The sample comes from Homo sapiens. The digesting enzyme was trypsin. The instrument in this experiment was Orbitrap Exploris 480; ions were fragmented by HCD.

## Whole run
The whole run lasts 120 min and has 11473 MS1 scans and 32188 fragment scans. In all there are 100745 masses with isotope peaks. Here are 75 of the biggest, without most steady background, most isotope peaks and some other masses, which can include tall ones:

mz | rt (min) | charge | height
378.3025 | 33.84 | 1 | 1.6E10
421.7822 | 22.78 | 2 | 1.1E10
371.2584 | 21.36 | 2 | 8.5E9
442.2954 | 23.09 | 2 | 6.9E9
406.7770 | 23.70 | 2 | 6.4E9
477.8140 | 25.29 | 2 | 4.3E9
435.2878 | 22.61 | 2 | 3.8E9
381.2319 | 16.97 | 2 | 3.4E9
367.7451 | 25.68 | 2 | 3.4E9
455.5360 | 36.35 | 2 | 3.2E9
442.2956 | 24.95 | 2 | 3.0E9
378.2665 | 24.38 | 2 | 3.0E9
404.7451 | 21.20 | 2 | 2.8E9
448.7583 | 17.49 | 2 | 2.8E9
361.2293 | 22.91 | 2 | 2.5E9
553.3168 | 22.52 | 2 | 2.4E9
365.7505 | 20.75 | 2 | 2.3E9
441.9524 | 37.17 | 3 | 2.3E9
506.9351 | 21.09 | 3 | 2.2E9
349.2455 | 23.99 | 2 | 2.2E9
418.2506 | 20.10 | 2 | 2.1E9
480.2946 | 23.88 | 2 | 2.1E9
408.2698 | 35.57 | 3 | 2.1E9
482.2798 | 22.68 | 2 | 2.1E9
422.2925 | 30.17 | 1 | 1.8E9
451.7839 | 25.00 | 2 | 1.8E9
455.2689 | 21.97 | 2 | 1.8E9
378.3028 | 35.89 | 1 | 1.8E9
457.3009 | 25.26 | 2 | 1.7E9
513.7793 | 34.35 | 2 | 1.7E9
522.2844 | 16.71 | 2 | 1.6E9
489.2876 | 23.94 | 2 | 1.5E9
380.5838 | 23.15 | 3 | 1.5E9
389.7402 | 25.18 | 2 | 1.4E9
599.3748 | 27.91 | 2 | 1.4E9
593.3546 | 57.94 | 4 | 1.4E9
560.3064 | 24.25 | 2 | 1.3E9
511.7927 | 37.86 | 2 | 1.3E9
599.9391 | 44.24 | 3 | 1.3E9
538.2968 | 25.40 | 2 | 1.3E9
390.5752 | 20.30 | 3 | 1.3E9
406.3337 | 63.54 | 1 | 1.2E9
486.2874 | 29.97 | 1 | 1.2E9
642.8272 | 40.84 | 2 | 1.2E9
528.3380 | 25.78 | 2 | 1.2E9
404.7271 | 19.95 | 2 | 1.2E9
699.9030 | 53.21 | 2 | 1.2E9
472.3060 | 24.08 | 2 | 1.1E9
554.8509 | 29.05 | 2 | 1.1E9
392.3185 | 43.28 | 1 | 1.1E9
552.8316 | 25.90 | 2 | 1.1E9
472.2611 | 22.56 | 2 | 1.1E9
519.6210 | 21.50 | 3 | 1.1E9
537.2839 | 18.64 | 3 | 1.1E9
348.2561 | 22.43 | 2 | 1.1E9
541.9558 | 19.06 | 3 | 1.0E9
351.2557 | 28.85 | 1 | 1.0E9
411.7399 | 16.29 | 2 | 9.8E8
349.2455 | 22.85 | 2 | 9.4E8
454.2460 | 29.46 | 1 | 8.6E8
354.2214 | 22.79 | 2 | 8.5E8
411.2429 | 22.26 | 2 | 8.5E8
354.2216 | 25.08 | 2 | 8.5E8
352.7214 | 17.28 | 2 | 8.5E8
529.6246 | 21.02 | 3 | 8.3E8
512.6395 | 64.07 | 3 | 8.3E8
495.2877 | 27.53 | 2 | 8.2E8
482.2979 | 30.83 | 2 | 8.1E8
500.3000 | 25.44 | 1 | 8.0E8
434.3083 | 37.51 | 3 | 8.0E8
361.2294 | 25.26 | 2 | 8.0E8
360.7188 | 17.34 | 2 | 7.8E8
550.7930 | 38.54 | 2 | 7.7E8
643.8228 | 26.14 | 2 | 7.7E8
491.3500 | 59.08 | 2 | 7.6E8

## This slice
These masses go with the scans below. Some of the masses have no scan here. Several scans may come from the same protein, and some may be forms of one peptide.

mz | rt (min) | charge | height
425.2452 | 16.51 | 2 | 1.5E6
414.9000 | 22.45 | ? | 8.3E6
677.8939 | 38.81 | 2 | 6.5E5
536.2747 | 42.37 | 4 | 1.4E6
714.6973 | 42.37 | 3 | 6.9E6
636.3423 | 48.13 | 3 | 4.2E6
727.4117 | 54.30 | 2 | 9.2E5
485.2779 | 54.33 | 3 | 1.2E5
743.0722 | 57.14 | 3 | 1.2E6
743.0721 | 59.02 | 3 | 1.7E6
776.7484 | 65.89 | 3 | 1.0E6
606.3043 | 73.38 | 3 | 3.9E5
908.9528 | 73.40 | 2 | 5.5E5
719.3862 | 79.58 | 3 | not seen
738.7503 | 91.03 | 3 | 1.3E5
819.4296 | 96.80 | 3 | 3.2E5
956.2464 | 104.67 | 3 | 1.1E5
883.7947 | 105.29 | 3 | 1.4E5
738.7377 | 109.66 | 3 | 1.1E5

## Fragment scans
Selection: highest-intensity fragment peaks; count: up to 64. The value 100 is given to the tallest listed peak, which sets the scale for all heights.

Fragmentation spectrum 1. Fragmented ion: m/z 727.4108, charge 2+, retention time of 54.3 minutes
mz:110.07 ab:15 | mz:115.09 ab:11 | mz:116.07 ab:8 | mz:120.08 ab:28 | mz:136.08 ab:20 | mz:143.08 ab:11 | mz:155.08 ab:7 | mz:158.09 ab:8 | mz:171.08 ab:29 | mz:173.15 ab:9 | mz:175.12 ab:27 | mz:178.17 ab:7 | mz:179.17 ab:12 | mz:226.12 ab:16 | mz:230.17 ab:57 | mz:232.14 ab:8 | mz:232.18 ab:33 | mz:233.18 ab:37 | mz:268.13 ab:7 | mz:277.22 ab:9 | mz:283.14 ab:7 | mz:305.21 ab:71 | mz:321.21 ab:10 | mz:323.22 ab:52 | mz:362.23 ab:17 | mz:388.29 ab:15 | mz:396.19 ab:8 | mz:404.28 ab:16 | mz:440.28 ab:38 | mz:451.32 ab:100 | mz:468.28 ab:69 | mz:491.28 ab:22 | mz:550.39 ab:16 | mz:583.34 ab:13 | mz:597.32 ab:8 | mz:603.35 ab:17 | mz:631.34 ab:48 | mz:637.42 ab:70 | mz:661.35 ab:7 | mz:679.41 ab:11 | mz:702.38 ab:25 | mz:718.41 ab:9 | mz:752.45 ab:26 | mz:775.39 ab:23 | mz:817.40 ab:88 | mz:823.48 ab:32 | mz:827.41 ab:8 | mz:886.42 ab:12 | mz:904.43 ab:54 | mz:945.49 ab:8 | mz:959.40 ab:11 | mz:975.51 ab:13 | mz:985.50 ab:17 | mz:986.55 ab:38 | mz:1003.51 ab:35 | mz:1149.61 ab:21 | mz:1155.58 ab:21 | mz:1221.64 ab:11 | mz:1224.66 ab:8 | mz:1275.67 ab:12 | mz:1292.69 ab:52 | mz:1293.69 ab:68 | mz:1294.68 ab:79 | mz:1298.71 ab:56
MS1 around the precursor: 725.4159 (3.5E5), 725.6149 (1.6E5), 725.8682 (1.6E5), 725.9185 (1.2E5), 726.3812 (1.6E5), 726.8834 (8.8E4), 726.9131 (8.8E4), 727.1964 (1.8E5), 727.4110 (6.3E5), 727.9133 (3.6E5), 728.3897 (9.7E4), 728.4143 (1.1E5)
Candidate sequences:
#1 (tmtpro)-YYADSVK(tmtpro)	very high
From: Immunoglobulin alpha-2 heavy chain (P0DOX2) (or a close relative)
Peak assignments:
y1 +K(tmtpro) 451.32
y2 +V 550.39
y3 +S 637.42
y4 +D 752.45
y5 +A 823.48
y6 +Y 986.55
b1 +(tmtpro)-Y 468.28
b2 +Y 631.34
b3 +A 702.38
b4 +D 817.40
b5 +S 904.43
b6 +V 1003.51
b5-H2O 886.42
b6-H2O 985.50
a1 440.28
a2 603.35
a6 975.51
parent-H2O²⁺ 718.41
imm. Y 136.08
cleaved tag 305.21

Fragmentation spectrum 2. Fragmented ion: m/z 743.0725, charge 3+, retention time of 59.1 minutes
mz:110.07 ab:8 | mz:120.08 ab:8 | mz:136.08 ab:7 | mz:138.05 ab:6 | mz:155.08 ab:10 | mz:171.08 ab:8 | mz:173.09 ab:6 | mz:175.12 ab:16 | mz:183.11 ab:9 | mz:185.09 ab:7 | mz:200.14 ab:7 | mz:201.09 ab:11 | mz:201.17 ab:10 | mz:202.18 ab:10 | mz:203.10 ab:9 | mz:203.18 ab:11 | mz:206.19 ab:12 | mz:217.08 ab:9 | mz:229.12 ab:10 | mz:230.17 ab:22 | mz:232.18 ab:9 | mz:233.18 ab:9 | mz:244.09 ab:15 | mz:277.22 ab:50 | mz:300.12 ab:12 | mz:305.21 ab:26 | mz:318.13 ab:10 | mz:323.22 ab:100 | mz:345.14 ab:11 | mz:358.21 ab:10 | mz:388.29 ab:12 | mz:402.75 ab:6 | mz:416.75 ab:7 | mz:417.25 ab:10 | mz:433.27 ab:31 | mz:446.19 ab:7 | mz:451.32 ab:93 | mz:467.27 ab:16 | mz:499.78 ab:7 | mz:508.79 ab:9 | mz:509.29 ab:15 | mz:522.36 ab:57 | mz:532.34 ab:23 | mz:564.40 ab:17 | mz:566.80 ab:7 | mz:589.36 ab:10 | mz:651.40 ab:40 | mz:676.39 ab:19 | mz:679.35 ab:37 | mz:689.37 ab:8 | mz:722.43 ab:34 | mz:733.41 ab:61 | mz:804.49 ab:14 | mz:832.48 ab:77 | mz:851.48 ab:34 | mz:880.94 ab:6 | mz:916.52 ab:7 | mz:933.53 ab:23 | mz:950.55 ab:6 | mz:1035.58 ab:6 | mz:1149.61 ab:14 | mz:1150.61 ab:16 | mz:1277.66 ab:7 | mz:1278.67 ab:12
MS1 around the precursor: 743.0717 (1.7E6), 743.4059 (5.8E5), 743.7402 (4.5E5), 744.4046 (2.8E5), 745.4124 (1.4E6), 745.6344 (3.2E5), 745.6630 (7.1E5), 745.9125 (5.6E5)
Candidate sequences:
#1 (tmtpro)-QVGSGVTTDQVQ(deam)AEAK(tmtpro)	very high
From: Immunoglobulin heavy constant mu (IGHM, P01871) (or a close relative)
Peak assignments:
y1 +K(tmtpro) 451.32
y2 +A 522.36
y3 +E 651.40
y4 +A 722.43
y5 +Q(deam) 851.48
y6 +V 950.55
b1 +(tmtpro)-Q 433.27
b2 +V 532.34
b3 +G 589.36
b4 +S 676.39
b5 +G 733.41
b6 +V 832.48
b7 +T 933.53
b9 +TD 1149.61
b10 +Q 1277.66
y6-NH3²⁺ 467.27
a6 804.49
internal Q(deam)A-CO 173.09
internal TT-H2O 185.09
internal Q(deam)A 201.09
internal TT 203.10
internal TD 217.08
internal VQ(deam) 229.12
internal DQ 244.09
internal TTD-H2O 300.12
internal TTD 318.13
internal TDQ 345.14
internal TTDQ 446.19
cleaved tag 305.21
b9 M+1 1150.61

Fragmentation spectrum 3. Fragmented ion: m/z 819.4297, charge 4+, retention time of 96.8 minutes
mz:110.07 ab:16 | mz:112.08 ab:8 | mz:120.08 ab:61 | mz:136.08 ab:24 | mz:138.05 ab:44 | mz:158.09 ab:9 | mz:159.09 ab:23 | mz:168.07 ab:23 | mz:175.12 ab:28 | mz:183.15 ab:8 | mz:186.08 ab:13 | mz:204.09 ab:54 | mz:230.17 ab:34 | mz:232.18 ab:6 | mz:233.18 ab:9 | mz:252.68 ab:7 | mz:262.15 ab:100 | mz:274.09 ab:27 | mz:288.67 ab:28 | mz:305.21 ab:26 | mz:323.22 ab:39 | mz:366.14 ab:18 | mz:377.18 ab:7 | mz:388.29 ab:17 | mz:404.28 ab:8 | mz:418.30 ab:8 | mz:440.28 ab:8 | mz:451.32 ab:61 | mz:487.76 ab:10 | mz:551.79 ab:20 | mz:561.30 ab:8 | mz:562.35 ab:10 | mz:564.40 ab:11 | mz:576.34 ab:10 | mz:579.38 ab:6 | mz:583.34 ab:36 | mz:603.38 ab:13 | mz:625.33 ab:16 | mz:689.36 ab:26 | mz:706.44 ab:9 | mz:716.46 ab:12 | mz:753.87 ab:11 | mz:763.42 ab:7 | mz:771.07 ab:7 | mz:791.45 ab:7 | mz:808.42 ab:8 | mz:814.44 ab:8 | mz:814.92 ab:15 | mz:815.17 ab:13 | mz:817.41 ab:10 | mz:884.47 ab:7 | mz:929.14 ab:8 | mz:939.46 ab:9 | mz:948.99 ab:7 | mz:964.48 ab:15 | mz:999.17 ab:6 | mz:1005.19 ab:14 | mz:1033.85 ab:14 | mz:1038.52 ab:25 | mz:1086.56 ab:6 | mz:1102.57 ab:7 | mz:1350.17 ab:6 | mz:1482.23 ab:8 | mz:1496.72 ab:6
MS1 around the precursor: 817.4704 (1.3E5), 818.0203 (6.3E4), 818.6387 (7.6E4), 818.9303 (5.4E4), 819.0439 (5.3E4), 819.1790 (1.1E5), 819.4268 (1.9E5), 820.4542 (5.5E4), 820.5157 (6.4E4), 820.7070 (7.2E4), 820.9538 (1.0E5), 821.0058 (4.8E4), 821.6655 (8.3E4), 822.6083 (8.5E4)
Candidate sequences:
#1 (tmtpro)-RDPTAEQFQEELEK(tmtpro)FQQAIDSR isolated at M+1	very high
From: Caspase-14 (CASP14, P31944), a common contaminant
Peak assignments:
y1 +R 175.12
y2 +S 262.15
y3 +D 377.18
y5 +AI 561.30
y6 +Q 689.36
y7 +Q 817.41
y8 +F 964.48
y10²⁺ +EK(tmtpro) 763.42
y12²⁺ +EL 884.47
y13²⁺ +E 948.99
y15²⁺ +FQ 1086.56
b2 +(tmtpro)-RD 576.34
b2²⁺ 288.67
b6²⁺ 487.76
b7 +Q 1102.57
b7²⁺ 551.79
b8²⁺ +F 625.33
b10²⁺ +QE 753.87
b13²⁺ +ELE 939.46
b21³⁺ 1033.85
y1-NH3 158.09
parent-NH3⁴⁺ 814.92
imm. F 120.08
cleaved tag 305.21
parent-NH3⁴⁺ M+1 815.17

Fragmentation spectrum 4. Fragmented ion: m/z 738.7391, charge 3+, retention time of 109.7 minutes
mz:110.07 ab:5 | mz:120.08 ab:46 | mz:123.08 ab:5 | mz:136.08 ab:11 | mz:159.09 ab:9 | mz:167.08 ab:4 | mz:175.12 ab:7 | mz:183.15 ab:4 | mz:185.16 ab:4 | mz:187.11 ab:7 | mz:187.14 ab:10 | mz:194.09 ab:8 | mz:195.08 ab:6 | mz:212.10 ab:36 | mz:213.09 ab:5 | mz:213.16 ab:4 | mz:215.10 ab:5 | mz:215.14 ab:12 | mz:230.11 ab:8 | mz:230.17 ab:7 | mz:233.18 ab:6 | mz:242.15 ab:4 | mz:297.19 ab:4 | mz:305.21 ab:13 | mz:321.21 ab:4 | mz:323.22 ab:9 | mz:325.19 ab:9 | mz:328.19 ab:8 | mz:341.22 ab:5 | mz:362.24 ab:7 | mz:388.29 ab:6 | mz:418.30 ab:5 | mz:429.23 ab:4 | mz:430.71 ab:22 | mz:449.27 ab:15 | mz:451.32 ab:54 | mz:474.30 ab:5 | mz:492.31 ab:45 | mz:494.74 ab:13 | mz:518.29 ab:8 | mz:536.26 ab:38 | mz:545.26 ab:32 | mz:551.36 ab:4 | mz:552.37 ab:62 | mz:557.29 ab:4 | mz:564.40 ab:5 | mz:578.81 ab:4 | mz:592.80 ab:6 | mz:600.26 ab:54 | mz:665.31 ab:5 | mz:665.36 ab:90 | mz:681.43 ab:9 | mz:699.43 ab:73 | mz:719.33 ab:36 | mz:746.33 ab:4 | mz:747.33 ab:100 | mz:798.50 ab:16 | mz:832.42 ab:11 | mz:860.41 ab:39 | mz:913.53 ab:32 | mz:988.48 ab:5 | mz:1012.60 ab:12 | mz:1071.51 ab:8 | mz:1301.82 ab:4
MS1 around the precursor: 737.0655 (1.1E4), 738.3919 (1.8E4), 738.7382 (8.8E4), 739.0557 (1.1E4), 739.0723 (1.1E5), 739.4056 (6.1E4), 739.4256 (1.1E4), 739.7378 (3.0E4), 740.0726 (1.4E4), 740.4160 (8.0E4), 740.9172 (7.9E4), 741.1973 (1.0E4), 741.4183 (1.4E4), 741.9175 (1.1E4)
Candidate sequences:
#1 (tmtpro)-GSC(triox)FIQTLVDVFTK(tmtpro)	high
From: Caspase-14 (CASP14, P31944), a common contaminant
Peak assignments:
y1 +K(tmtpro) 451.32
y2 +T 552.37
y3 +F 699.43
y4 +V 798.50
y5 +D 913.53
y6 +V 1012.60
b1 +(tmtpro)-G 362.24
b2 +S 449.27
b3 +C(triox) 600.26
b4 +F 747.33
b5 +I 860.41
b6 +Q 988.48
y3-H2O 681.43
y3-H2O²⁺ 341.22
b7-H2O 1071.51
a4 719.33
a5 832.42
internal LV-CO 185.16
internal VD-CO 187.11
internal TL-CO 187.14
internal QT-H2O 212.10
internal LV 213.16
internal VD 215.10
internal TL 215.14
internal QT 230.11
internal IQ 242.15
internal LVD 328.19
internal TLVD 429.23
imm. F 120.08
cleaved tag 305.21

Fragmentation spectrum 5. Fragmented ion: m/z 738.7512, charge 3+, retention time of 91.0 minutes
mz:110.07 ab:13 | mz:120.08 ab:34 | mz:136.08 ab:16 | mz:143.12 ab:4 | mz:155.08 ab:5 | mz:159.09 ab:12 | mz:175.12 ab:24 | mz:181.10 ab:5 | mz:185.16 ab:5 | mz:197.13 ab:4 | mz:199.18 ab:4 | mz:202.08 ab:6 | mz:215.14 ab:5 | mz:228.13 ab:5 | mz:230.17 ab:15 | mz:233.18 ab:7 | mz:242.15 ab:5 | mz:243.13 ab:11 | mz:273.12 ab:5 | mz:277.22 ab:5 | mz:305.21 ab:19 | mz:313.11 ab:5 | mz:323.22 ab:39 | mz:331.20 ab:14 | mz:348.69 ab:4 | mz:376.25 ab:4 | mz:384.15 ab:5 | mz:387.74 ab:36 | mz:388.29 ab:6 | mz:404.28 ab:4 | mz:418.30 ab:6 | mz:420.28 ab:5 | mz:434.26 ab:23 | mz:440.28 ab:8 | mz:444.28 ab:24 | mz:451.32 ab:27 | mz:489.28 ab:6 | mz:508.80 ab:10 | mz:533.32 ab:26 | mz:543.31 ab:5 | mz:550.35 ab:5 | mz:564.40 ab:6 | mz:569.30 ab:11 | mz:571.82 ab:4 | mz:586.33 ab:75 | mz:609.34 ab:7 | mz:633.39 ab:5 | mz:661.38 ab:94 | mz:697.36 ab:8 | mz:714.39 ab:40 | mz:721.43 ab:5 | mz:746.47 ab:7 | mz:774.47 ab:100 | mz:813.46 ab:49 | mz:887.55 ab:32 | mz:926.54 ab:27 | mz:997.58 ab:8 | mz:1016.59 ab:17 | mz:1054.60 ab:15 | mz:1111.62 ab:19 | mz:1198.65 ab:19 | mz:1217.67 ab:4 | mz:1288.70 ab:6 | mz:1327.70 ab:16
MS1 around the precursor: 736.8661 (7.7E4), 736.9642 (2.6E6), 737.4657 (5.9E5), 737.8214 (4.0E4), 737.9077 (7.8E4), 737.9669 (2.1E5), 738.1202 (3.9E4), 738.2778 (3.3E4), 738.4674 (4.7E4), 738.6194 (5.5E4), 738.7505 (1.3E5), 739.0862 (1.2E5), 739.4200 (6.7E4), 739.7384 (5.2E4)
Candidate sequences:
#1 (tmtpro)-EVQLVETGGGLIQPGGSLR	very high
From: Immunoglobulin alpha-2 heavy chain (P0DOX2) (or a close relative)
Peak assignments:
y1 +R 175.12
y5 489.28
y6 +P 586.33
y7 +Q 714.39
y10 +GLI 997.58
y11 +G 1054.60
y12 +G 1111.62
b1 +(tmtpro)-E 434.26
b2 +V 533.32
b3 +Q 661.38
b4 +L 774.47
b9 1217.67
y6-NH3 569.30
y7-NH3 697.36
y7-H2O²⁺ 348.69
a3 633.39
a4 746.47
internal PG 155.08
internal GGS 202.08
internal VQ 228.13
internal QL 242.15
internal TGGG 273.12
internal VQLV 440.28
cleaved tag 305.21

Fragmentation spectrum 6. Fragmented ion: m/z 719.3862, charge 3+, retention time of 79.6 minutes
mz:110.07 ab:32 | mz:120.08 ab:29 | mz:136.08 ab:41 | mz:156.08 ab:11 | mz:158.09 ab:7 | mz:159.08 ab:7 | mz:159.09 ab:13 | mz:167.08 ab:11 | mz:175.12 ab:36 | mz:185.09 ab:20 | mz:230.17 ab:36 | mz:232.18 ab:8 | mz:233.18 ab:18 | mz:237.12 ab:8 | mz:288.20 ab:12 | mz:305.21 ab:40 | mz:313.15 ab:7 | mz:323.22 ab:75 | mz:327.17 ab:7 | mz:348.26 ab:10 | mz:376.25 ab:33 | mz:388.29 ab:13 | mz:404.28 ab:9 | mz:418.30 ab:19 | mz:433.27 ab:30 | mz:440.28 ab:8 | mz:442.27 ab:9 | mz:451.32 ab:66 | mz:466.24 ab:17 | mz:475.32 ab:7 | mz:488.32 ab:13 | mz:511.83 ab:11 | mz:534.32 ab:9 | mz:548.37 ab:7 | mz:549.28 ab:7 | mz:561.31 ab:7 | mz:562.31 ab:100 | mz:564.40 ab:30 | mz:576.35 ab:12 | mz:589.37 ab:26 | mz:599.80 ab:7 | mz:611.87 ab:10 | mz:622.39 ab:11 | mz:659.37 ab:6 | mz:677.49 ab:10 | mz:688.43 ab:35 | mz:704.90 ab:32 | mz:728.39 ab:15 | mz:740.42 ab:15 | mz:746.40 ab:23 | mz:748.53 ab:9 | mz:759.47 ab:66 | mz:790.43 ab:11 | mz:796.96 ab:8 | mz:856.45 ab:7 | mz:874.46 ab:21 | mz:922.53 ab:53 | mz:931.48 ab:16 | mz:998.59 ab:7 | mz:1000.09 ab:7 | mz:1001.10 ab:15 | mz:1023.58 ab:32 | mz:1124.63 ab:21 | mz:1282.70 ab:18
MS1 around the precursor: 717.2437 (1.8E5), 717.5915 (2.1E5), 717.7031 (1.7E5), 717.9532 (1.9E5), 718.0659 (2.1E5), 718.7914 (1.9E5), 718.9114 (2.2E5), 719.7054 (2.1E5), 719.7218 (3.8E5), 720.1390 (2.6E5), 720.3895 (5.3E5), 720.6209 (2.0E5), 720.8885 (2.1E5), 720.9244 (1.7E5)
Candidate sequences:
#1 (tmtpro)-QEPSQGTTTYAVTSILR	very high
From: Immunoglobulin alpha-2 heavy chain (P0DOX2) (or a close relative)
Peak assignments:
y1 +R 175.12
y2 +L 288.20
y4 +SI 488.32
y5 +T 589.37
y6 +V 688.43
y7 +A 759.47
y8 +Y 922.53
y9 +T 1023.58
y10 +T 1124.63
y12 +GT 1282.70
b1 +(tmtpro)-Q 433.27
b2 +E 562.31
b3 +P 659.37
b4 +S 746.40
b5 +Q 874.46
b6 +G 931.48
y1-NH3 158.09
b4-H2O 728.39
b5-H2O 856.45
a2 534.32
internal GT 159.08
internal PS-H2O 167.08
internal PS 185.09
internal PSQ 313.15
imm. Y 136.08
cleaved tag 305.21

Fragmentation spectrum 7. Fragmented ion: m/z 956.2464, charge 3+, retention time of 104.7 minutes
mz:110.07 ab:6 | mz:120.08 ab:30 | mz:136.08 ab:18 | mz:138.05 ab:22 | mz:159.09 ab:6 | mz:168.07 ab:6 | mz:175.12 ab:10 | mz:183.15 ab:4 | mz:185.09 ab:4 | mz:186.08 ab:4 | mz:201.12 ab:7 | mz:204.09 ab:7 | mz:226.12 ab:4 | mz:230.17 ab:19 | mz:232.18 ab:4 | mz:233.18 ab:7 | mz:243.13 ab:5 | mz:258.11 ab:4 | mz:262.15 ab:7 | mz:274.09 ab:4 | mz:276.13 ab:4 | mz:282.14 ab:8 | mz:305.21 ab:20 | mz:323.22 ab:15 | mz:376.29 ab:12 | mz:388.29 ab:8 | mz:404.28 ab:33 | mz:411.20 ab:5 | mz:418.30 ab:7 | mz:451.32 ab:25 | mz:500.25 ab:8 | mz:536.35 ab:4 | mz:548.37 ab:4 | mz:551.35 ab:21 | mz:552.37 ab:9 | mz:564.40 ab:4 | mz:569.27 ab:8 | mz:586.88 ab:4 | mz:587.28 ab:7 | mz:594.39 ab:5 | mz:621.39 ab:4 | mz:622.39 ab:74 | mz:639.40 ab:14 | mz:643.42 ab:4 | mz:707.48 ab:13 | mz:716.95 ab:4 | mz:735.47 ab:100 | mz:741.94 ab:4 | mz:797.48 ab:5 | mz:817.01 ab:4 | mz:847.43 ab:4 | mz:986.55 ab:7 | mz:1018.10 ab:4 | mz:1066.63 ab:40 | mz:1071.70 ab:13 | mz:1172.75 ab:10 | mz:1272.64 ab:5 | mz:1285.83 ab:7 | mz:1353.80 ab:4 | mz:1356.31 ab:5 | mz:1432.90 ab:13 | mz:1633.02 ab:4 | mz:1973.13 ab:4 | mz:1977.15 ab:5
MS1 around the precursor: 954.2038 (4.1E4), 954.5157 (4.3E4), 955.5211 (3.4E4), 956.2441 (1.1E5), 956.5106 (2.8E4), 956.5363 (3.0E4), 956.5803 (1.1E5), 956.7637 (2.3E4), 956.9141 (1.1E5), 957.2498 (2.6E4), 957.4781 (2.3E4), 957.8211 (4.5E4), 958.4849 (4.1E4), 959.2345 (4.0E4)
Candidate sequences:
#1 (tmtpro)-VFAIPPSFASIFLTK(tmtpro)STK(tmtpro)	very high
From: Immunoglobulin heavy constant mu (IGHM, P01871) (or a close relative)
Peak assignments:
y1 +K(tmtpro) 451.32
y2 +T 552.37
y3 +S 639.40
y4 +K(tmtpro) 1071.70
y4²⁺ 536.35
y5 +T 1172.75
y5²⁺ 586.88
y6 +L 1285.83
y6²⁺ 643.42
y7 +F 1432.90
y7²⁺ 716.95
y9 +SI 1633.02
y9²⁺ 817.01
y13²⁺ 1018.10
y14²⁺ +P 1066.63
b1 +(tmtpro)-V 404.28
b2 +F 551.35
b3 +A 622.39
b4 +I 735.47
y3-H2O 621.39
a1 376.29
a3 594.39
a4 707.48
internal PS 185.09
internal SI 201.12
internal PPS 282.14
internal PPSFA 500.25
internal PPSFAS 587.28
imm. F 120.08
cleaved tag 305.21

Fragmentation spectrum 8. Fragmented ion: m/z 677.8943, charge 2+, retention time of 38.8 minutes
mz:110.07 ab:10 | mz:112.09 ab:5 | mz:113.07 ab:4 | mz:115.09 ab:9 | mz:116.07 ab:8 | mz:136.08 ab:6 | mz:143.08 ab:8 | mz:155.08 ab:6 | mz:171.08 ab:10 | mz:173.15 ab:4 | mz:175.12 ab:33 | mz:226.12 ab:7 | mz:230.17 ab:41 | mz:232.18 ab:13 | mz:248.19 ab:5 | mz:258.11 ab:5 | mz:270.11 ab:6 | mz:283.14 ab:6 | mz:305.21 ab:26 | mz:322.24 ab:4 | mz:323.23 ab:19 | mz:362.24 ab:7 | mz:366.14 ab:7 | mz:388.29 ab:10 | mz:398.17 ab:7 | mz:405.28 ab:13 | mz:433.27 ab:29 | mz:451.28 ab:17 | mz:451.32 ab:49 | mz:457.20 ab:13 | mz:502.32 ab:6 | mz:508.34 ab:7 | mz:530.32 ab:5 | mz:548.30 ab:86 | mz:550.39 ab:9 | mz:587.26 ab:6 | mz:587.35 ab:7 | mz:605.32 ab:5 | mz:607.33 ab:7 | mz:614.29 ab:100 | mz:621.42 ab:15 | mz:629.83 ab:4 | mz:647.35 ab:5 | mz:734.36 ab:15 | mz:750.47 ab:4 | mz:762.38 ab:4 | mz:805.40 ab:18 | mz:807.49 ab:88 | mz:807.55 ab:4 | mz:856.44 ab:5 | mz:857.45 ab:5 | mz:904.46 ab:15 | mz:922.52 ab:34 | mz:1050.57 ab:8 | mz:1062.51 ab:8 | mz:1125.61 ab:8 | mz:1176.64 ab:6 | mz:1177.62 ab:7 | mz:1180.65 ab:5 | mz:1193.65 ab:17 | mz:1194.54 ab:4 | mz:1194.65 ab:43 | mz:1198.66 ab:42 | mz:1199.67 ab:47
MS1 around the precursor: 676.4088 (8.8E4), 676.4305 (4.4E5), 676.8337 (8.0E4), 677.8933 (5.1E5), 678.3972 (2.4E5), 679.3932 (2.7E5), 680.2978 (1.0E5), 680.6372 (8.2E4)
Candidate sequences:
#1 (tmtpro)-QN(deam)GEAVK(tmtpro)	very high
From: Immunoglobulin heavy constant mu (IGHM, P01871)
Peak assignments:
y1 +K(tmtpro) 451.32
y2 +V 550.39
y3 +A 621.42
y4 +E 750.47
y5 +G 807.49
y6 +N(deam) 922.52
b1 +(tmtpro)-Q 433.27
b2 +N(deam) 548.30
b3 +G 605.32
b4 +E 734.36
b5 +A 805.40
b6 +V 904.46
a1 405.28
internal GEA 258.11
cleaved tag 305.21

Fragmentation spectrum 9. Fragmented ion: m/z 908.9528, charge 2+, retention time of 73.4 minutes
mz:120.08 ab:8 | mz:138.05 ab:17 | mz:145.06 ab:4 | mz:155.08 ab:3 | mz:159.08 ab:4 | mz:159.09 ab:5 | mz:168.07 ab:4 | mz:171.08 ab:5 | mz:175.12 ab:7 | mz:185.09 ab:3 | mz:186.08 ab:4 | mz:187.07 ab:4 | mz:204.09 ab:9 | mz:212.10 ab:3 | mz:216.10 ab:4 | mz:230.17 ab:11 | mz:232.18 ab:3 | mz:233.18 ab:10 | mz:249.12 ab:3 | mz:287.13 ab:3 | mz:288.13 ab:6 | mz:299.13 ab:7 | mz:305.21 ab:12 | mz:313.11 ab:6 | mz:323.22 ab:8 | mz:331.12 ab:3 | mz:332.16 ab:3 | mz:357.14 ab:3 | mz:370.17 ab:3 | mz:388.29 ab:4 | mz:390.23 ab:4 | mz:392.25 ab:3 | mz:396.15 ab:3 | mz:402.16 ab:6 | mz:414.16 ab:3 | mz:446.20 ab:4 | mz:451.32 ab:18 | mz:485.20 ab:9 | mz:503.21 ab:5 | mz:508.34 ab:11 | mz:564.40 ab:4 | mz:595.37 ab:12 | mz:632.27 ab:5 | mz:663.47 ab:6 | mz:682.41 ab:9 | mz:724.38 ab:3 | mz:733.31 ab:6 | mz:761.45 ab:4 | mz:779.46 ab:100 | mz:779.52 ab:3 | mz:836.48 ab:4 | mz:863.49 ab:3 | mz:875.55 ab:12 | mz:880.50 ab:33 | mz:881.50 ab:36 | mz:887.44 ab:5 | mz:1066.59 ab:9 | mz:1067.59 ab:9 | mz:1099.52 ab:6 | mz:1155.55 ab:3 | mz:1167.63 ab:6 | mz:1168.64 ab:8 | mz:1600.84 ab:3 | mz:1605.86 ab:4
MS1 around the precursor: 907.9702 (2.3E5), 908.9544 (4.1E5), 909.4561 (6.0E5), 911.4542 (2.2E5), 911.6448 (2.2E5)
Candidate sequences:
#1 DASGATFTWTPSSGK(tmtpro)	very high
From: Immunoglobulin alpha-2 heavy chain (P0DOX2) (or a close relative)
Peak assignments:
y1 +K(tmtpro) 451.32
y2 +G 508.34
y3 +S 595.37
y4 +S 682.41
y5 +P 779.46
y6 +T 880.50
y7 +W 1066.59
y8 +T 1167.63
b2 +DA 187.07
b4 +SG 331.12
b5 +A 402.16
b6 +T 503.21
y5-H2O 761.45
b4-H2O 313.11
b6-H2O 485.20
b7-H2O 632.27
b8-H2O 733.31
a2 159.08
internal SG 145.06
internal PS 185.09
internal ASG 216.10
internal TF 249.12
internal ASGA 287.13
internal TW 288.13
imm. F 120.08
imm. W 159.09
cleaved tag 305.21
y6 M+1 881.50
y7 M+1 1067.59
y8 M+1 1168.64

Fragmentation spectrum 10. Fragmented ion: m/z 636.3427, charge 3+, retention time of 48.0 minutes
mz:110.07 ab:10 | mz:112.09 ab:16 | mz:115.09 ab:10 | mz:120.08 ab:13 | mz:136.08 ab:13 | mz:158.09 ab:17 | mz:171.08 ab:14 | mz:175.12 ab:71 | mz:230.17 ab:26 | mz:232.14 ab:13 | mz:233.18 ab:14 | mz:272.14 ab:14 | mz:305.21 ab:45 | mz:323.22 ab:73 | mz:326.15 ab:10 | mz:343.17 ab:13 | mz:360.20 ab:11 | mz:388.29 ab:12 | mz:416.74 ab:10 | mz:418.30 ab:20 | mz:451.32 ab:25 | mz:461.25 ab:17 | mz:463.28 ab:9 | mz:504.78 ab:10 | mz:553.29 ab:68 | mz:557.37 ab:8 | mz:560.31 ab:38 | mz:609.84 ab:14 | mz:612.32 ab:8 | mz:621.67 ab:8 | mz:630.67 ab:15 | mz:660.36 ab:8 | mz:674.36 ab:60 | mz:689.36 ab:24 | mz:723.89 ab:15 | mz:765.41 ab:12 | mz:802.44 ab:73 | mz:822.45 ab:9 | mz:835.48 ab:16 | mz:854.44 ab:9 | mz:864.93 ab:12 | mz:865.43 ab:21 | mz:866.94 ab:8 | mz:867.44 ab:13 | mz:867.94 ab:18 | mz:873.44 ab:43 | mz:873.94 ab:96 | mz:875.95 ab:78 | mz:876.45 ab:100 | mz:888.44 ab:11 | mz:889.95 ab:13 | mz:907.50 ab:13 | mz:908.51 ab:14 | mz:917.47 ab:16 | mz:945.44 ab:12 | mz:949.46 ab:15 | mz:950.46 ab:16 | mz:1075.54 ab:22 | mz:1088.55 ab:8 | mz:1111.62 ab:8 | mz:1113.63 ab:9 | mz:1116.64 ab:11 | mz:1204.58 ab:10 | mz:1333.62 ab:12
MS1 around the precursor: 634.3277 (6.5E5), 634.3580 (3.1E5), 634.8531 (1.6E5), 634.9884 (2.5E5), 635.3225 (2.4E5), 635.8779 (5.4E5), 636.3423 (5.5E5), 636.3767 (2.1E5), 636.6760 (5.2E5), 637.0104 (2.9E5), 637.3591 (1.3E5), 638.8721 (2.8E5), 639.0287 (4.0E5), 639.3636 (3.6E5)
Candidate sequences:
#1 (tmtpro)-IREEGTDLEVTANR	very high
From: Pregnancy zone protein (PZP, P20742)
Peak assignments:
y1 +R 175.12
y3 +AN 360.20
y4 +T 461.25
y5 +V 560.31
y6 +E 689.36
y7 +L 802.44
y8 +D 917.47
y10 +GT 1075.54
y11 +E 1204.58
y12 +E 1333.62
b1 +(tmtpro)-I 418.30
b4²⁺ +REE 416.74
b7²⁺ +GTD 553.29
b8²⁺ +L 609.84
b9²⁺ +E 674.36
b10²⁺ +V 723.89
y1-NH3 158.09
y2-NH3 272.14
y3-NH3 343.17
b2-NH3 557.37
b7-NH3 1088.55
b11-H2O²⁺ 765.41
parent-NH3³⁺ 630.67
imm. R-NH3 112.09
cleaved tag 305.21

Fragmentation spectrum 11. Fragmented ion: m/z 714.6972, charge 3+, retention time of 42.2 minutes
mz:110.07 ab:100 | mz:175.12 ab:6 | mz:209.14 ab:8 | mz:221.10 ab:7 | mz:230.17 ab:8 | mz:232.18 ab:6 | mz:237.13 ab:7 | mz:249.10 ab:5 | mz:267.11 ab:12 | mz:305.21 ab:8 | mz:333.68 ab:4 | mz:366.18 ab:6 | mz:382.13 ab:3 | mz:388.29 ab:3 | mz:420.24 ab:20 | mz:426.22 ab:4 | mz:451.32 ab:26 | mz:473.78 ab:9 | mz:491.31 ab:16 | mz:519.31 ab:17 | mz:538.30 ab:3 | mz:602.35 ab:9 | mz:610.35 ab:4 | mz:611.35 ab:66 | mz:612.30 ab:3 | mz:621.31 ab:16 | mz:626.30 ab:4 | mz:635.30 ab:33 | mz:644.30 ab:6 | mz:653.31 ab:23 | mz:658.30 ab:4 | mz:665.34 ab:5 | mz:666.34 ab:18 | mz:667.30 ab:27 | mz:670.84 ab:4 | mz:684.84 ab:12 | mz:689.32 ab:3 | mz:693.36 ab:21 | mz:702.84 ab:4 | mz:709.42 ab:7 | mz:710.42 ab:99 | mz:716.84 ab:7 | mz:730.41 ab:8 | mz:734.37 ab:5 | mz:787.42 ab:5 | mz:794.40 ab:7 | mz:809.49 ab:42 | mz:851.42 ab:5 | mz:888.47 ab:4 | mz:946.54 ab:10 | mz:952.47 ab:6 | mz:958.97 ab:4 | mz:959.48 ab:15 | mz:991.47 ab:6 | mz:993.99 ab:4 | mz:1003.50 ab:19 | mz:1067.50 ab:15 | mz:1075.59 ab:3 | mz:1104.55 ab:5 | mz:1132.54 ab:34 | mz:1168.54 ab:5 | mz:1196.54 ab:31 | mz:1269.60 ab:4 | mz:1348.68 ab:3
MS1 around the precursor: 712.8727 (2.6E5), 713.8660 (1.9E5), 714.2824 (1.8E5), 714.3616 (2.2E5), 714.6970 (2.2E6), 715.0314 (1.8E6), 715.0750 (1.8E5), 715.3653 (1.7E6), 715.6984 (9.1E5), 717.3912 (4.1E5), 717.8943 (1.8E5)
Candidate sequences:
#1 (tmtpro)-DVM(ox)QGTDEHVVC(cam)K(tmtpro)	very high
From: Immunoglobulin heavy constant mu (IGHM, P01871)
Peak assignments:
y1 +K(tmtpro) 451.32
y2 +C(cam) 611.35
y3 +V 710.42
y4 +V 809.49
y5 +H 946.54
y5²⁺ 473.78
y6 +E 1075.59
y6²⁺ 538.30
y9 +GTD 1348.68
b1 +(tmtpro)-D 420.24
b2 +V 519.31
b3 +M(ox) 666.34
b4 +Q 794.40
b5 +G 851.42
b6 +T 952.47
b7 +D 1067.50
b8 +E 1196.54
b9²⁺ +H 667.30
b10²⁺ +V 716.84
b3-CH4SO 602.35
b4-CH4SO 730.41
b5-CH4SO 787.42
b6-CH4SO 888.47
b7-CH4SO 1003.50
b8-CH4SO 1132.54
b9-CH4SO 1269.60
b9-H2O²⁺ 658.30
a2 491.31
a8 1168.54
parent-CH4SO³⁺ 693.36
internal HV-CO 209.14
internal HV 237.13
internal EH-H2O 249.10
internal EH 267.11
internal EHV 366.18
internal DEH 382.13
imm. H 110.07
cleaved tag 305.21

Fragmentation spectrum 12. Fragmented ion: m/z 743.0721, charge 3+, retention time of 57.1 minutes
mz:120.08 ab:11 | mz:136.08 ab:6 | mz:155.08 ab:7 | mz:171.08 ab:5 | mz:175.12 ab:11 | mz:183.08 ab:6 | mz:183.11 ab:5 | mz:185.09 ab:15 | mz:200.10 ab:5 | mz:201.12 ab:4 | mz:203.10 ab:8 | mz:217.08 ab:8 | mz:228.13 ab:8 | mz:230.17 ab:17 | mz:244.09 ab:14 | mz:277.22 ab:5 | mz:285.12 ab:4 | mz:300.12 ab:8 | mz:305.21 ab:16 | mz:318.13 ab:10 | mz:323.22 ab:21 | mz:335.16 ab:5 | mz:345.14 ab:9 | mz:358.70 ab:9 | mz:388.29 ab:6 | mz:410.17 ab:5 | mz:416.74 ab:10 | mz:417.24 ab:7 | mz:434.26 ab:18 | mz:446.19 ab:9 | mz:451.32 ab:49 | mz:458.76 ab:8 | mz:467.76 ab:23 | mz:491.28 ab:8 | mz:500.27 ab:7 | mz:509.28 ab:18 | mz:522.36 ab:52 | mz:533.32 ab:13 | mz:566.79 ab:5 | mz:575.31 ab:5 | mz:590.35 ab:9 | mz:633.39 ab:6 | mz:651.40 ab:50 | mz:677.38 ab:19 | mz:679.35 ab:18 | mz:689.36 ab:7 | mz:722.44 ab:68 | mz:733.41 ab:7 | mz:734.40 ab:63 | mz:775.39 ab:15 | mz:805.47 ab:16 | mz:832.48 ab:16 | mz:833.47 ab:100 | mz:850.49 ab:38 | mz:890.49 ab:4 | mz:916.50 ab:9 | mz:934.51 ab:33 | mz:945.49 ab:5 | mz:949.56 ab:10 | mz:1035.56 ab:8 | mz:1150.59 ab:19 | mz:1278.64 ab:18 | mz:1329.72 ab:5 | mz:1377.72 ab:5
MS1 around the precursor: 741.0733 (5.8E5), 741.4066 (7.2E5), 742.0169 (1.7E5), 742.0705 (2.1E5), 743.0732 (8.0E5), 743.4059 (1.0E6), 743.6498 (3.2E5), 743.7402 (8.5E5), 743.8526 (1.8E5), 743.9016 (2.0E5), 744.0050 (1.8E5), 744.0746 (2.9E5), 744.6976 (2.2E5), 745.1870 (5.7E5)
The same precursor as scan 2, but 2 min earlier. A modification may sit on another residue here, which would move the fragments between the two sites. The peaks in common include that scan's y1, y2, y3 and y4.
Candidate sequences:
#1 (tmtpro)-Q(deam)VGSGVTTDQVQAEAK(tmtpro)	very high
From: Immunoglobulin heavy constant mu (IGHM, P01871) (or a close relative)
Peak assignments:
y1 +K(tmtpro) 451.32
y2 +A 522.36
y3 +E 651.40
y4 +A 722.44
y5 +Q 850.49
y6 +V 949.56
b1 +(tmtpro)-Q(deam) 434.26
b2 +V 533.32
b3 +G 590.35
b4 +S 677.38
b5 +G 734.40
b6 +V 833.47
b7 +T 934.51
b8 +T 1035.56
b9 +D 1150.59
b10 +Q 1278.64
b11 +V 1377.72
y3-H2O 633.39
y5-H2O 832.48
y5-H2O²⁺ 416.74
y5-NH3²⁺ 417.24
y10-NH3²⁺ 689.36
b7-H2O 916.50
a6 805.47
internal VT-H2O 183.11
internal TT-H2O 185.09
internal QA 200.10
internal VT 201.12
internal TT 203.10
internal TD 217.08
internal QV 228.13
internal DQ 244.09
internal TTD-H2O 300.12
internal TTD 318.13
internal TDQ 345.14
internal TTDQ 446.19
cleaved tag 305.21

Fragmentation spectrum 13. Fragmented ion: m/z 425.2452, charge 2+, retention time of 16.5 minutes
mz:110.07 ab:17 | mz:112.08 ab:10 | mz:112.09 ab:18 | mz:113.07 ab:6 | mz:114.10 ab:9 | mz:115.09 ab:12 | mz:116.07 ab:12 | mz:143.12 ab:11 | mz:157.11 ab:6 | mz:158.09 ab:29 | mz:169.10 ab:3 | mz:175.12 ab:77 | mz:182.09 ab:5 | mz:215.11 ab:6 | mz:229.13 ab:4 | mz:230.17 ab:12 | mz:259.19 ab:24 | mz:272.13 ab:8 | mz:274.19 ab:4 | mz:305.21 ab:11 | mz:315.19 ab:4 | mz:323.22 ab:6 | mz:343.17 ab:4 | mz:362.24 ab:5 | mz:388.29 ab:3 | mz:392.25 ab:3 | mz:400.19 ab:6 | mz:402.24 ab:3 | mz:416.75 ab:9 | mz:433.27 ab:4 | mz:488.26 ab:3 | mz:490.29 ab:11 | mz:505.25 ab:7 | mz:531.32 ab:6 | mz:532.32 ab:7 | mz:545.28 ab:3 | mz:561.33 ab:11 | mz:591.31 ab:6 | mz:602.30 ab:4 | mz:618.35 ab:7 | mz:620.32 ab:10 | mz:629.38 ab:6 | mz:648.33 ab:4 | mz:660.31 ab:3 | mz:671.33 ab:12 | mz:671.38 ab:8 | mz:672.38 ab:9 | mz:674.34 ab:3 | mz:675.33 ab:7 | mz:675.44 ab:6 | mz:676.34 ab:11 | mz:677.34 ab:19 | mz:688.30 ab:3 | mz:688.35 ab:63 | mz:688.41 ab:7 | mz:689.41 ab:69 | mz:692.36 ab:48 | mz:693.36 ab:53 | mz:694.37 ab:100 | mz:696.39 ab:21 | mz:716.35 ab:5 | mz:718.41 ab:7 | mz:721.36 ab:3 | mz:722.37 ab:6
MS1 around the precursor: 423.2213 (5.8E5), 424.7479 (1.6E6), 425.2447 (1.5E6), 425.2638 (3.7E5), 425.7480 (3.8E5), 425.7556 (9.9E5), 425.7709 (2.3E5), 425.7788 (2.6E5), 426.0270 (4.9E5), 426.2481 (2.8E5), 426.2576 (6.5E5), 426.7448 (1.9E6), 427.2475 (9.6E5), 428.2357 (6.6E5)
Candidate sequences:
#1 (tmtpro)-GAGAGGR	high
From: Transmembrane protein 214 (TMEM214, Q6NUQ4) (or a close relative)
Peak assignments:
y1 +R 175.12
y6 488.26
b1 +(tmtpro)-G 362.24
b2 +A 433.27
b3 +G 490.29
b4 +A 561.33
b5 +G 618.35
y1-H2O 157.11
y1-NH3 158.09
y2-NH3 215.11
y3-NH3 272.13
y4-NH3 343.17
y5-NH3 400.19
imm. R-NH3 112.09
cleaved tag 305.21

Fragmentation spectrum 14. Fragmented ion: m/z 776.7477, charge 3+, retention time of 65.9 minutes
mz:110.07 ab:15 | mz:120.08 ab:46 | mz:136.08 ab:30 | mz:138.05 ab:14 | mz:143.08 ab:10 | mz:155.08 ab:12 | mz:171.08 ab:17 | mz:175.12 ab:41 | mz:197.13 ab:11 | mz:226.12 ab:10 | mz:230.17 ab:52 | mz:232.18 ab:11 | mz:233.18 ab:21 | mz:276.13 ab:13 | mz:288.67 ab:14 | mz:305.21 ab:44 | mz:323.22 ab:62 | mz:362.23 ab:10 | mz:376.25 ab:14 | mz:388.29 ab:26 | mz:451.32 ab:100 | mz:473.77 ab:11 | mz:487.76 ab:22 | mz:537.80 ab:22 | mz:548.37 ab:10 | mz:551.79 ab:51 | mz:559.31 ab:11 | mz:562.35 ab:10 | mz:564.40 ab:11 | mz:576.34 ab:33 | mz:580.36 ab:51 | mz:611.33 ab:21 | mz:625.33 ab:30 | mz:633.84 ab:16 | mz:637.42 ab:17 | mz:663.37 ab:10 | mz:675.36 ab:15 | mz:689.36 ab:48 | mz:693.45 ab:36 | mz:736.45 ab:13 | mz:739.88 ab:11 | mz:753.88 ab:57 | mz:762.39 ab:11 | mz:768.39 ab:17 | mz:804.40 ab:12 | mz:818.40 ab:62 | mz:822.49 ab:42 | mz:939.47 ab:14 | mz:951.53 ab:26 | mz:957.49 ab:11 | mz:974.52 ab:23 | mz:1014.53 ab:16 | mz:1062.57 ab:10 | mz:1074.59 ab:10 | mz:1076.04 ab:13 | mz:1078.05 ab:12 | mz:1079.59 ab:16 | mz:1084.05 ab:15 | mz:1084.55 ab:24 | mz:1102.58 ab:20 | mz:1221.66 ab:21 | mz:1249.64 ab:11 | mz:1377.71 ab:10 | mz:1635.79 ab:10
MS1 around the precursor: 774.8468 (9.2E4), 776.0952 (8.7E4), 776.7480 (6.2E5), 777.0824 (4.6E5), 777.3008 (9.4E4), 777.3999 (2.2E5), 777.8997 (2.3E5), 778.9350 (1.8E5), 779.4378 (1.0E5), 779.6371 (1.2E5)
Candidate sequences:
#1 (tmtpro)-RDPTAEQFQEELEK(tmtpro)	very high
From: Caspase-14 (CASP14, P31944), a common contaminant
Peak assignments:
y1 +K(tmtpro) 451.32
y2 +E 580.36
y3 +L 693.45
y4 +E 822.49
y5 +E 951.53
y6 +Q 1079.59
b2 +(tmtpro)-RD 576.34
b2²⁺ 288.67
b6 974.52
b6²⁺ 487.76
b7 +Q 1102.58
b7²⁺ 551.79
b8 +F 1249.64
b8²⁺ 625.33
b9 +Q 1377.71
b9²⁺ 689.36
b10²⁺ +E 753.88
b11 +E 1635.79
b11²⁺ 818.40
b13²⁺ +LE 939.47
y2-H2O 562.35
y6-NH3 1062.57
b2-NH3 559.31
b6-NH3 957.49
a7 1074.59
internal QF 276.13
imm. F 120.08
cleaved tag 305.21

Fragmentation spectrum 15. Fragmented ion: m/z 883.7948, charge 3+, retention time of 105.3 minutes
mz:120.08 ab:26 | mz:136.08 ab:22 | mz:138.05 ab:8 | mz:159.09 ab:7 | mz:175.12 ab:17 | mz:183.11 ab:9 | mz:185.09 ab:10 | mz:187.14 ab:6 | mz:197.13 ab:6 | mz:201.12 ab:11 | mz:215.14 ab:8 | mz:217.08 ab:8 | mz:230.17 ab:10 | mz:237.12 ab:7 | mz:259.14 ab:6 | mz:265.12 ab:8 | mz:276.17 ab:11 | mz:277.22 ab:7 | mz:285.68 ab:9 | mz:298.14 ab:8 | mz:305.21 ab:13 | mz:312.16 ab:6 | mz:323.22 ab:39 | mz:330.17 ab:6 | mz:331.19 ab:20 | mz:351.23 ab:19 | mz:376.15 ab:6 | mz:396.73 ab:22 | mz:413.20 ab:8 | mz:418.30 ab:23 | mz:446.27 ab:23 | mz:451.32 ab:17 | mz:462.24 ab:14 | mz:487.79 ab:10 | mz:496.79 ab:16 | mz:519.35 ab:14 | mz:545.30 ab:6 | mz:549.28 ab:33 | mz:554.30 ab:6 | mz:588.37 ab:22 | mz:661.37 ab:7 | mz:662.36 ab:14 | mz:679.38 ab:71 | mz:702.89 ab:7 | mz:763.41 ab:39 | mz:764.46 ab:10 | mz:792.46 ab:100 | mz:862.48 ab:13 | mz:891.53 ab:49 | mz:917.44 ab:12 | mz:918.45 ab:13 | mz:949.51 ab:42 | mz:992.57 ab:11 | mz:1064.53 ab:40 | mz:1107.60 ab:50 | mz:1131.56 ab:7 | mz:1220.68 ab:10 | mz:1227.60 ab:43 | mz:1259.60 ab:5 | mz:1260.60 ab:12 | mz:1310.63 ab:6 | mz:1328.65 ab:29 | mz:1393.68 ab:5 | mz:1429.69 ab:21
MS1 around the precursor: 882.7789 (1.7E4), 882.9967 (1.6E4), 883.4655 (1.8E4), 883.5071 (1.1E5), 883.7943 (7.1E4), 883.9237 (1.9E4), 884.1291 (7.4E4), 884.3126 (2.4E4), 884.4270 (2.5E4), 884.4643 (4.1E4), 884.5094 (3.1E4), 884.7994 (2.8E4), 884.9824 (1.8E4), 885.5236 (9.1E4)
Candidate sequences:
#1 (tmtpro)-LTC(cam)LVTDLTTYDSVTISWTR	very high
From: Immunoglobulin heavy constant mu (IGHM, P01871) (or a close relative)
Peak assignments:
y1 +R 175.12
y2 +T 276.17
y3 +W 462.24
y4 +S 549.28
y5 +I 662.36
y6 +T 763.41
y7 +V 862.48
y8 +S 949.51
y9 +D 1064.53
y10 +Y 1227.60
y11 +T 1328.65
y12 +T 1429.69
b1 +(tmtpro)-L 418.30
b2 +T 519.35
b3 +C(cam) 679.38
b4 +L 792.46
b5 +V 891.53
b6 +T 992.57
b7 +D 1107.60
b8 +L 1220.68
y2-NH3 259.14
y11-H2O 1310.63
b3-H2O 661.37
a4 764.46
internal VT-H2O 183.11
internal LT-CO 187.14
internal LT-H2O 197.13
internal VT 201.12
internal LT 215.14
internal TD 217.08
internal TY-CO 237.12
internal TY 265.12
internal TDL-H2O 312.16
internal TDL 330.17
imm. Y 136.08
imm. W 159.09
cleaved tag 305.21

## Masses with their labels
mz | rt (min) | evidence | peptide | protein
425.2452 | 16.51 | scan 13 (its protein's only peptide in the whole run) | (tmtpro)-GAGAGGR | TMEM214 (or a close relative) (rests on one peptide)
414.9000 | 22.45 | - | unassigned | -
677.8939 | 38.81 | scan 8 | (tmtpro)-QN(deam)GEAVK(tmtpro) | IGHM
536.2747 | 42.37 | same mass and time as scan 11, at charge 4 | (tmtpro)-DVM(ox)QGTDEHVVC(cam)K(tmtpro) | IGHM
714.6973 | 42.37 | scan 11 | (tmtpro)-DVM(ox)QGTDEHVVC(cam)K(tmtpro) | IGHM
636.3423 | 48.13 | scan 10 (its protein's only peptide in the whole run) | (tmtpro)-IREEGTDLEVTANR | PZP (rests on one peptide)
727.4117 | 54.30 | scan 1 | (tmtpro)-YYADSVK(tmtpro) | Immunoglobulin alpha-2 heavy chain (P0DOX2) (or a close relative)
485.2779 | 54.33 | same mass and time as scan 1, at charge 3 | (tmtpro)-YYADSVK(tmtpro) | Immunoglobulin alpha-2 heavy chain (P0DOX2) (or a close relative)
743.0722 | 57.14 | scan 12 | (tmtpro)-Q(deam)VGSGVTTDQVQAEAK(tmtpro) | IGHM (or a close relative)
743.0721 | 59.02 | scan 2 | (tmtpro)-QVGSGVTTDQVQ(deam)AEAK(tmtpro) | IGHM (or a close relative)
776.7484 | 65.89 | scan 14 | (tmtpro)-RDPTAEQFQEELEK(tmtpro) | CASP14, a contaminant
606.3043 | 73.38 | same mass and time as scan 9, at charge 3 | DASGATFTWTPSSGK(tmtpro) | Immunoglobulin alpha-2 heavy chain (P0DOX2) (or a close relative)
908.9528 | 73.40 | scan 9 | DASGATFTWTPSSGK(tmtpro) | Immunoglobulin alpha-2 heavy chain (P0DOX2) (or a close relative)
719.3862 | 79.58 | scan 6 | (tmtpro)-QEPSQGTTTYAVTSILR | Immunoglobulin alpha-2 heavy chain (P0DOX2) (or a close relative)
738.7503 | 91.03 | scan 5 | (tmtpro)-EVQLVETGGGLIQPGGSLR | Immunoglobulin alpha-2 heavy chain (P0DOX2) (or a close relative)
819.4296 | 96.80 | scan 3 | (tmtpro)-RDPTAEQFQEELEK(tmtpro)FQQAIDSR isolated at M+1 | CASP14, a contaminant
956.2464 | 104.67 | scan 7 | (tmtpro)-VFAIPPSFASIFLTK(tmtpro)STK(tmtpro) | IGHM (or a close relative)
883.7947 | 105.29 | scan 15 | (tmtpro)-LTC(cam)LVTDLTTYDSVTISWTR | IGHM (or a close relative)
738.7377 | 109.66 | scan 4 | (tmtpro)-GSC(triox)FIQTLVDVFTK(tmtpro) | CASP14, a contaminant

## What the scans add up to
- Scans 1, 5, 6 and 9: 4 peptides of Immunoglobulin alpha-2 heavy chain (P0DOX2). These scans cover residues 1-19, 58-64, 256-270 and 385-401 of its 455 residues. Each could also come from a close relative.
- Scans 2, 7, 8, 11, 12 and 15: 5 peptides of Immunoglobulin heavy constant mu (IGHM, P01871). These scans cover residues 77-89, 154-169 and 224-268 of its 474 residues. 3 of the peptides could also come from a close relative.
- Scans 3, 4 and 14: 3 peptides of Caspase-14 (CASP14, P31944), a common contaminant. These scans cover residues 54-75 and 184-197 of its 242 residues.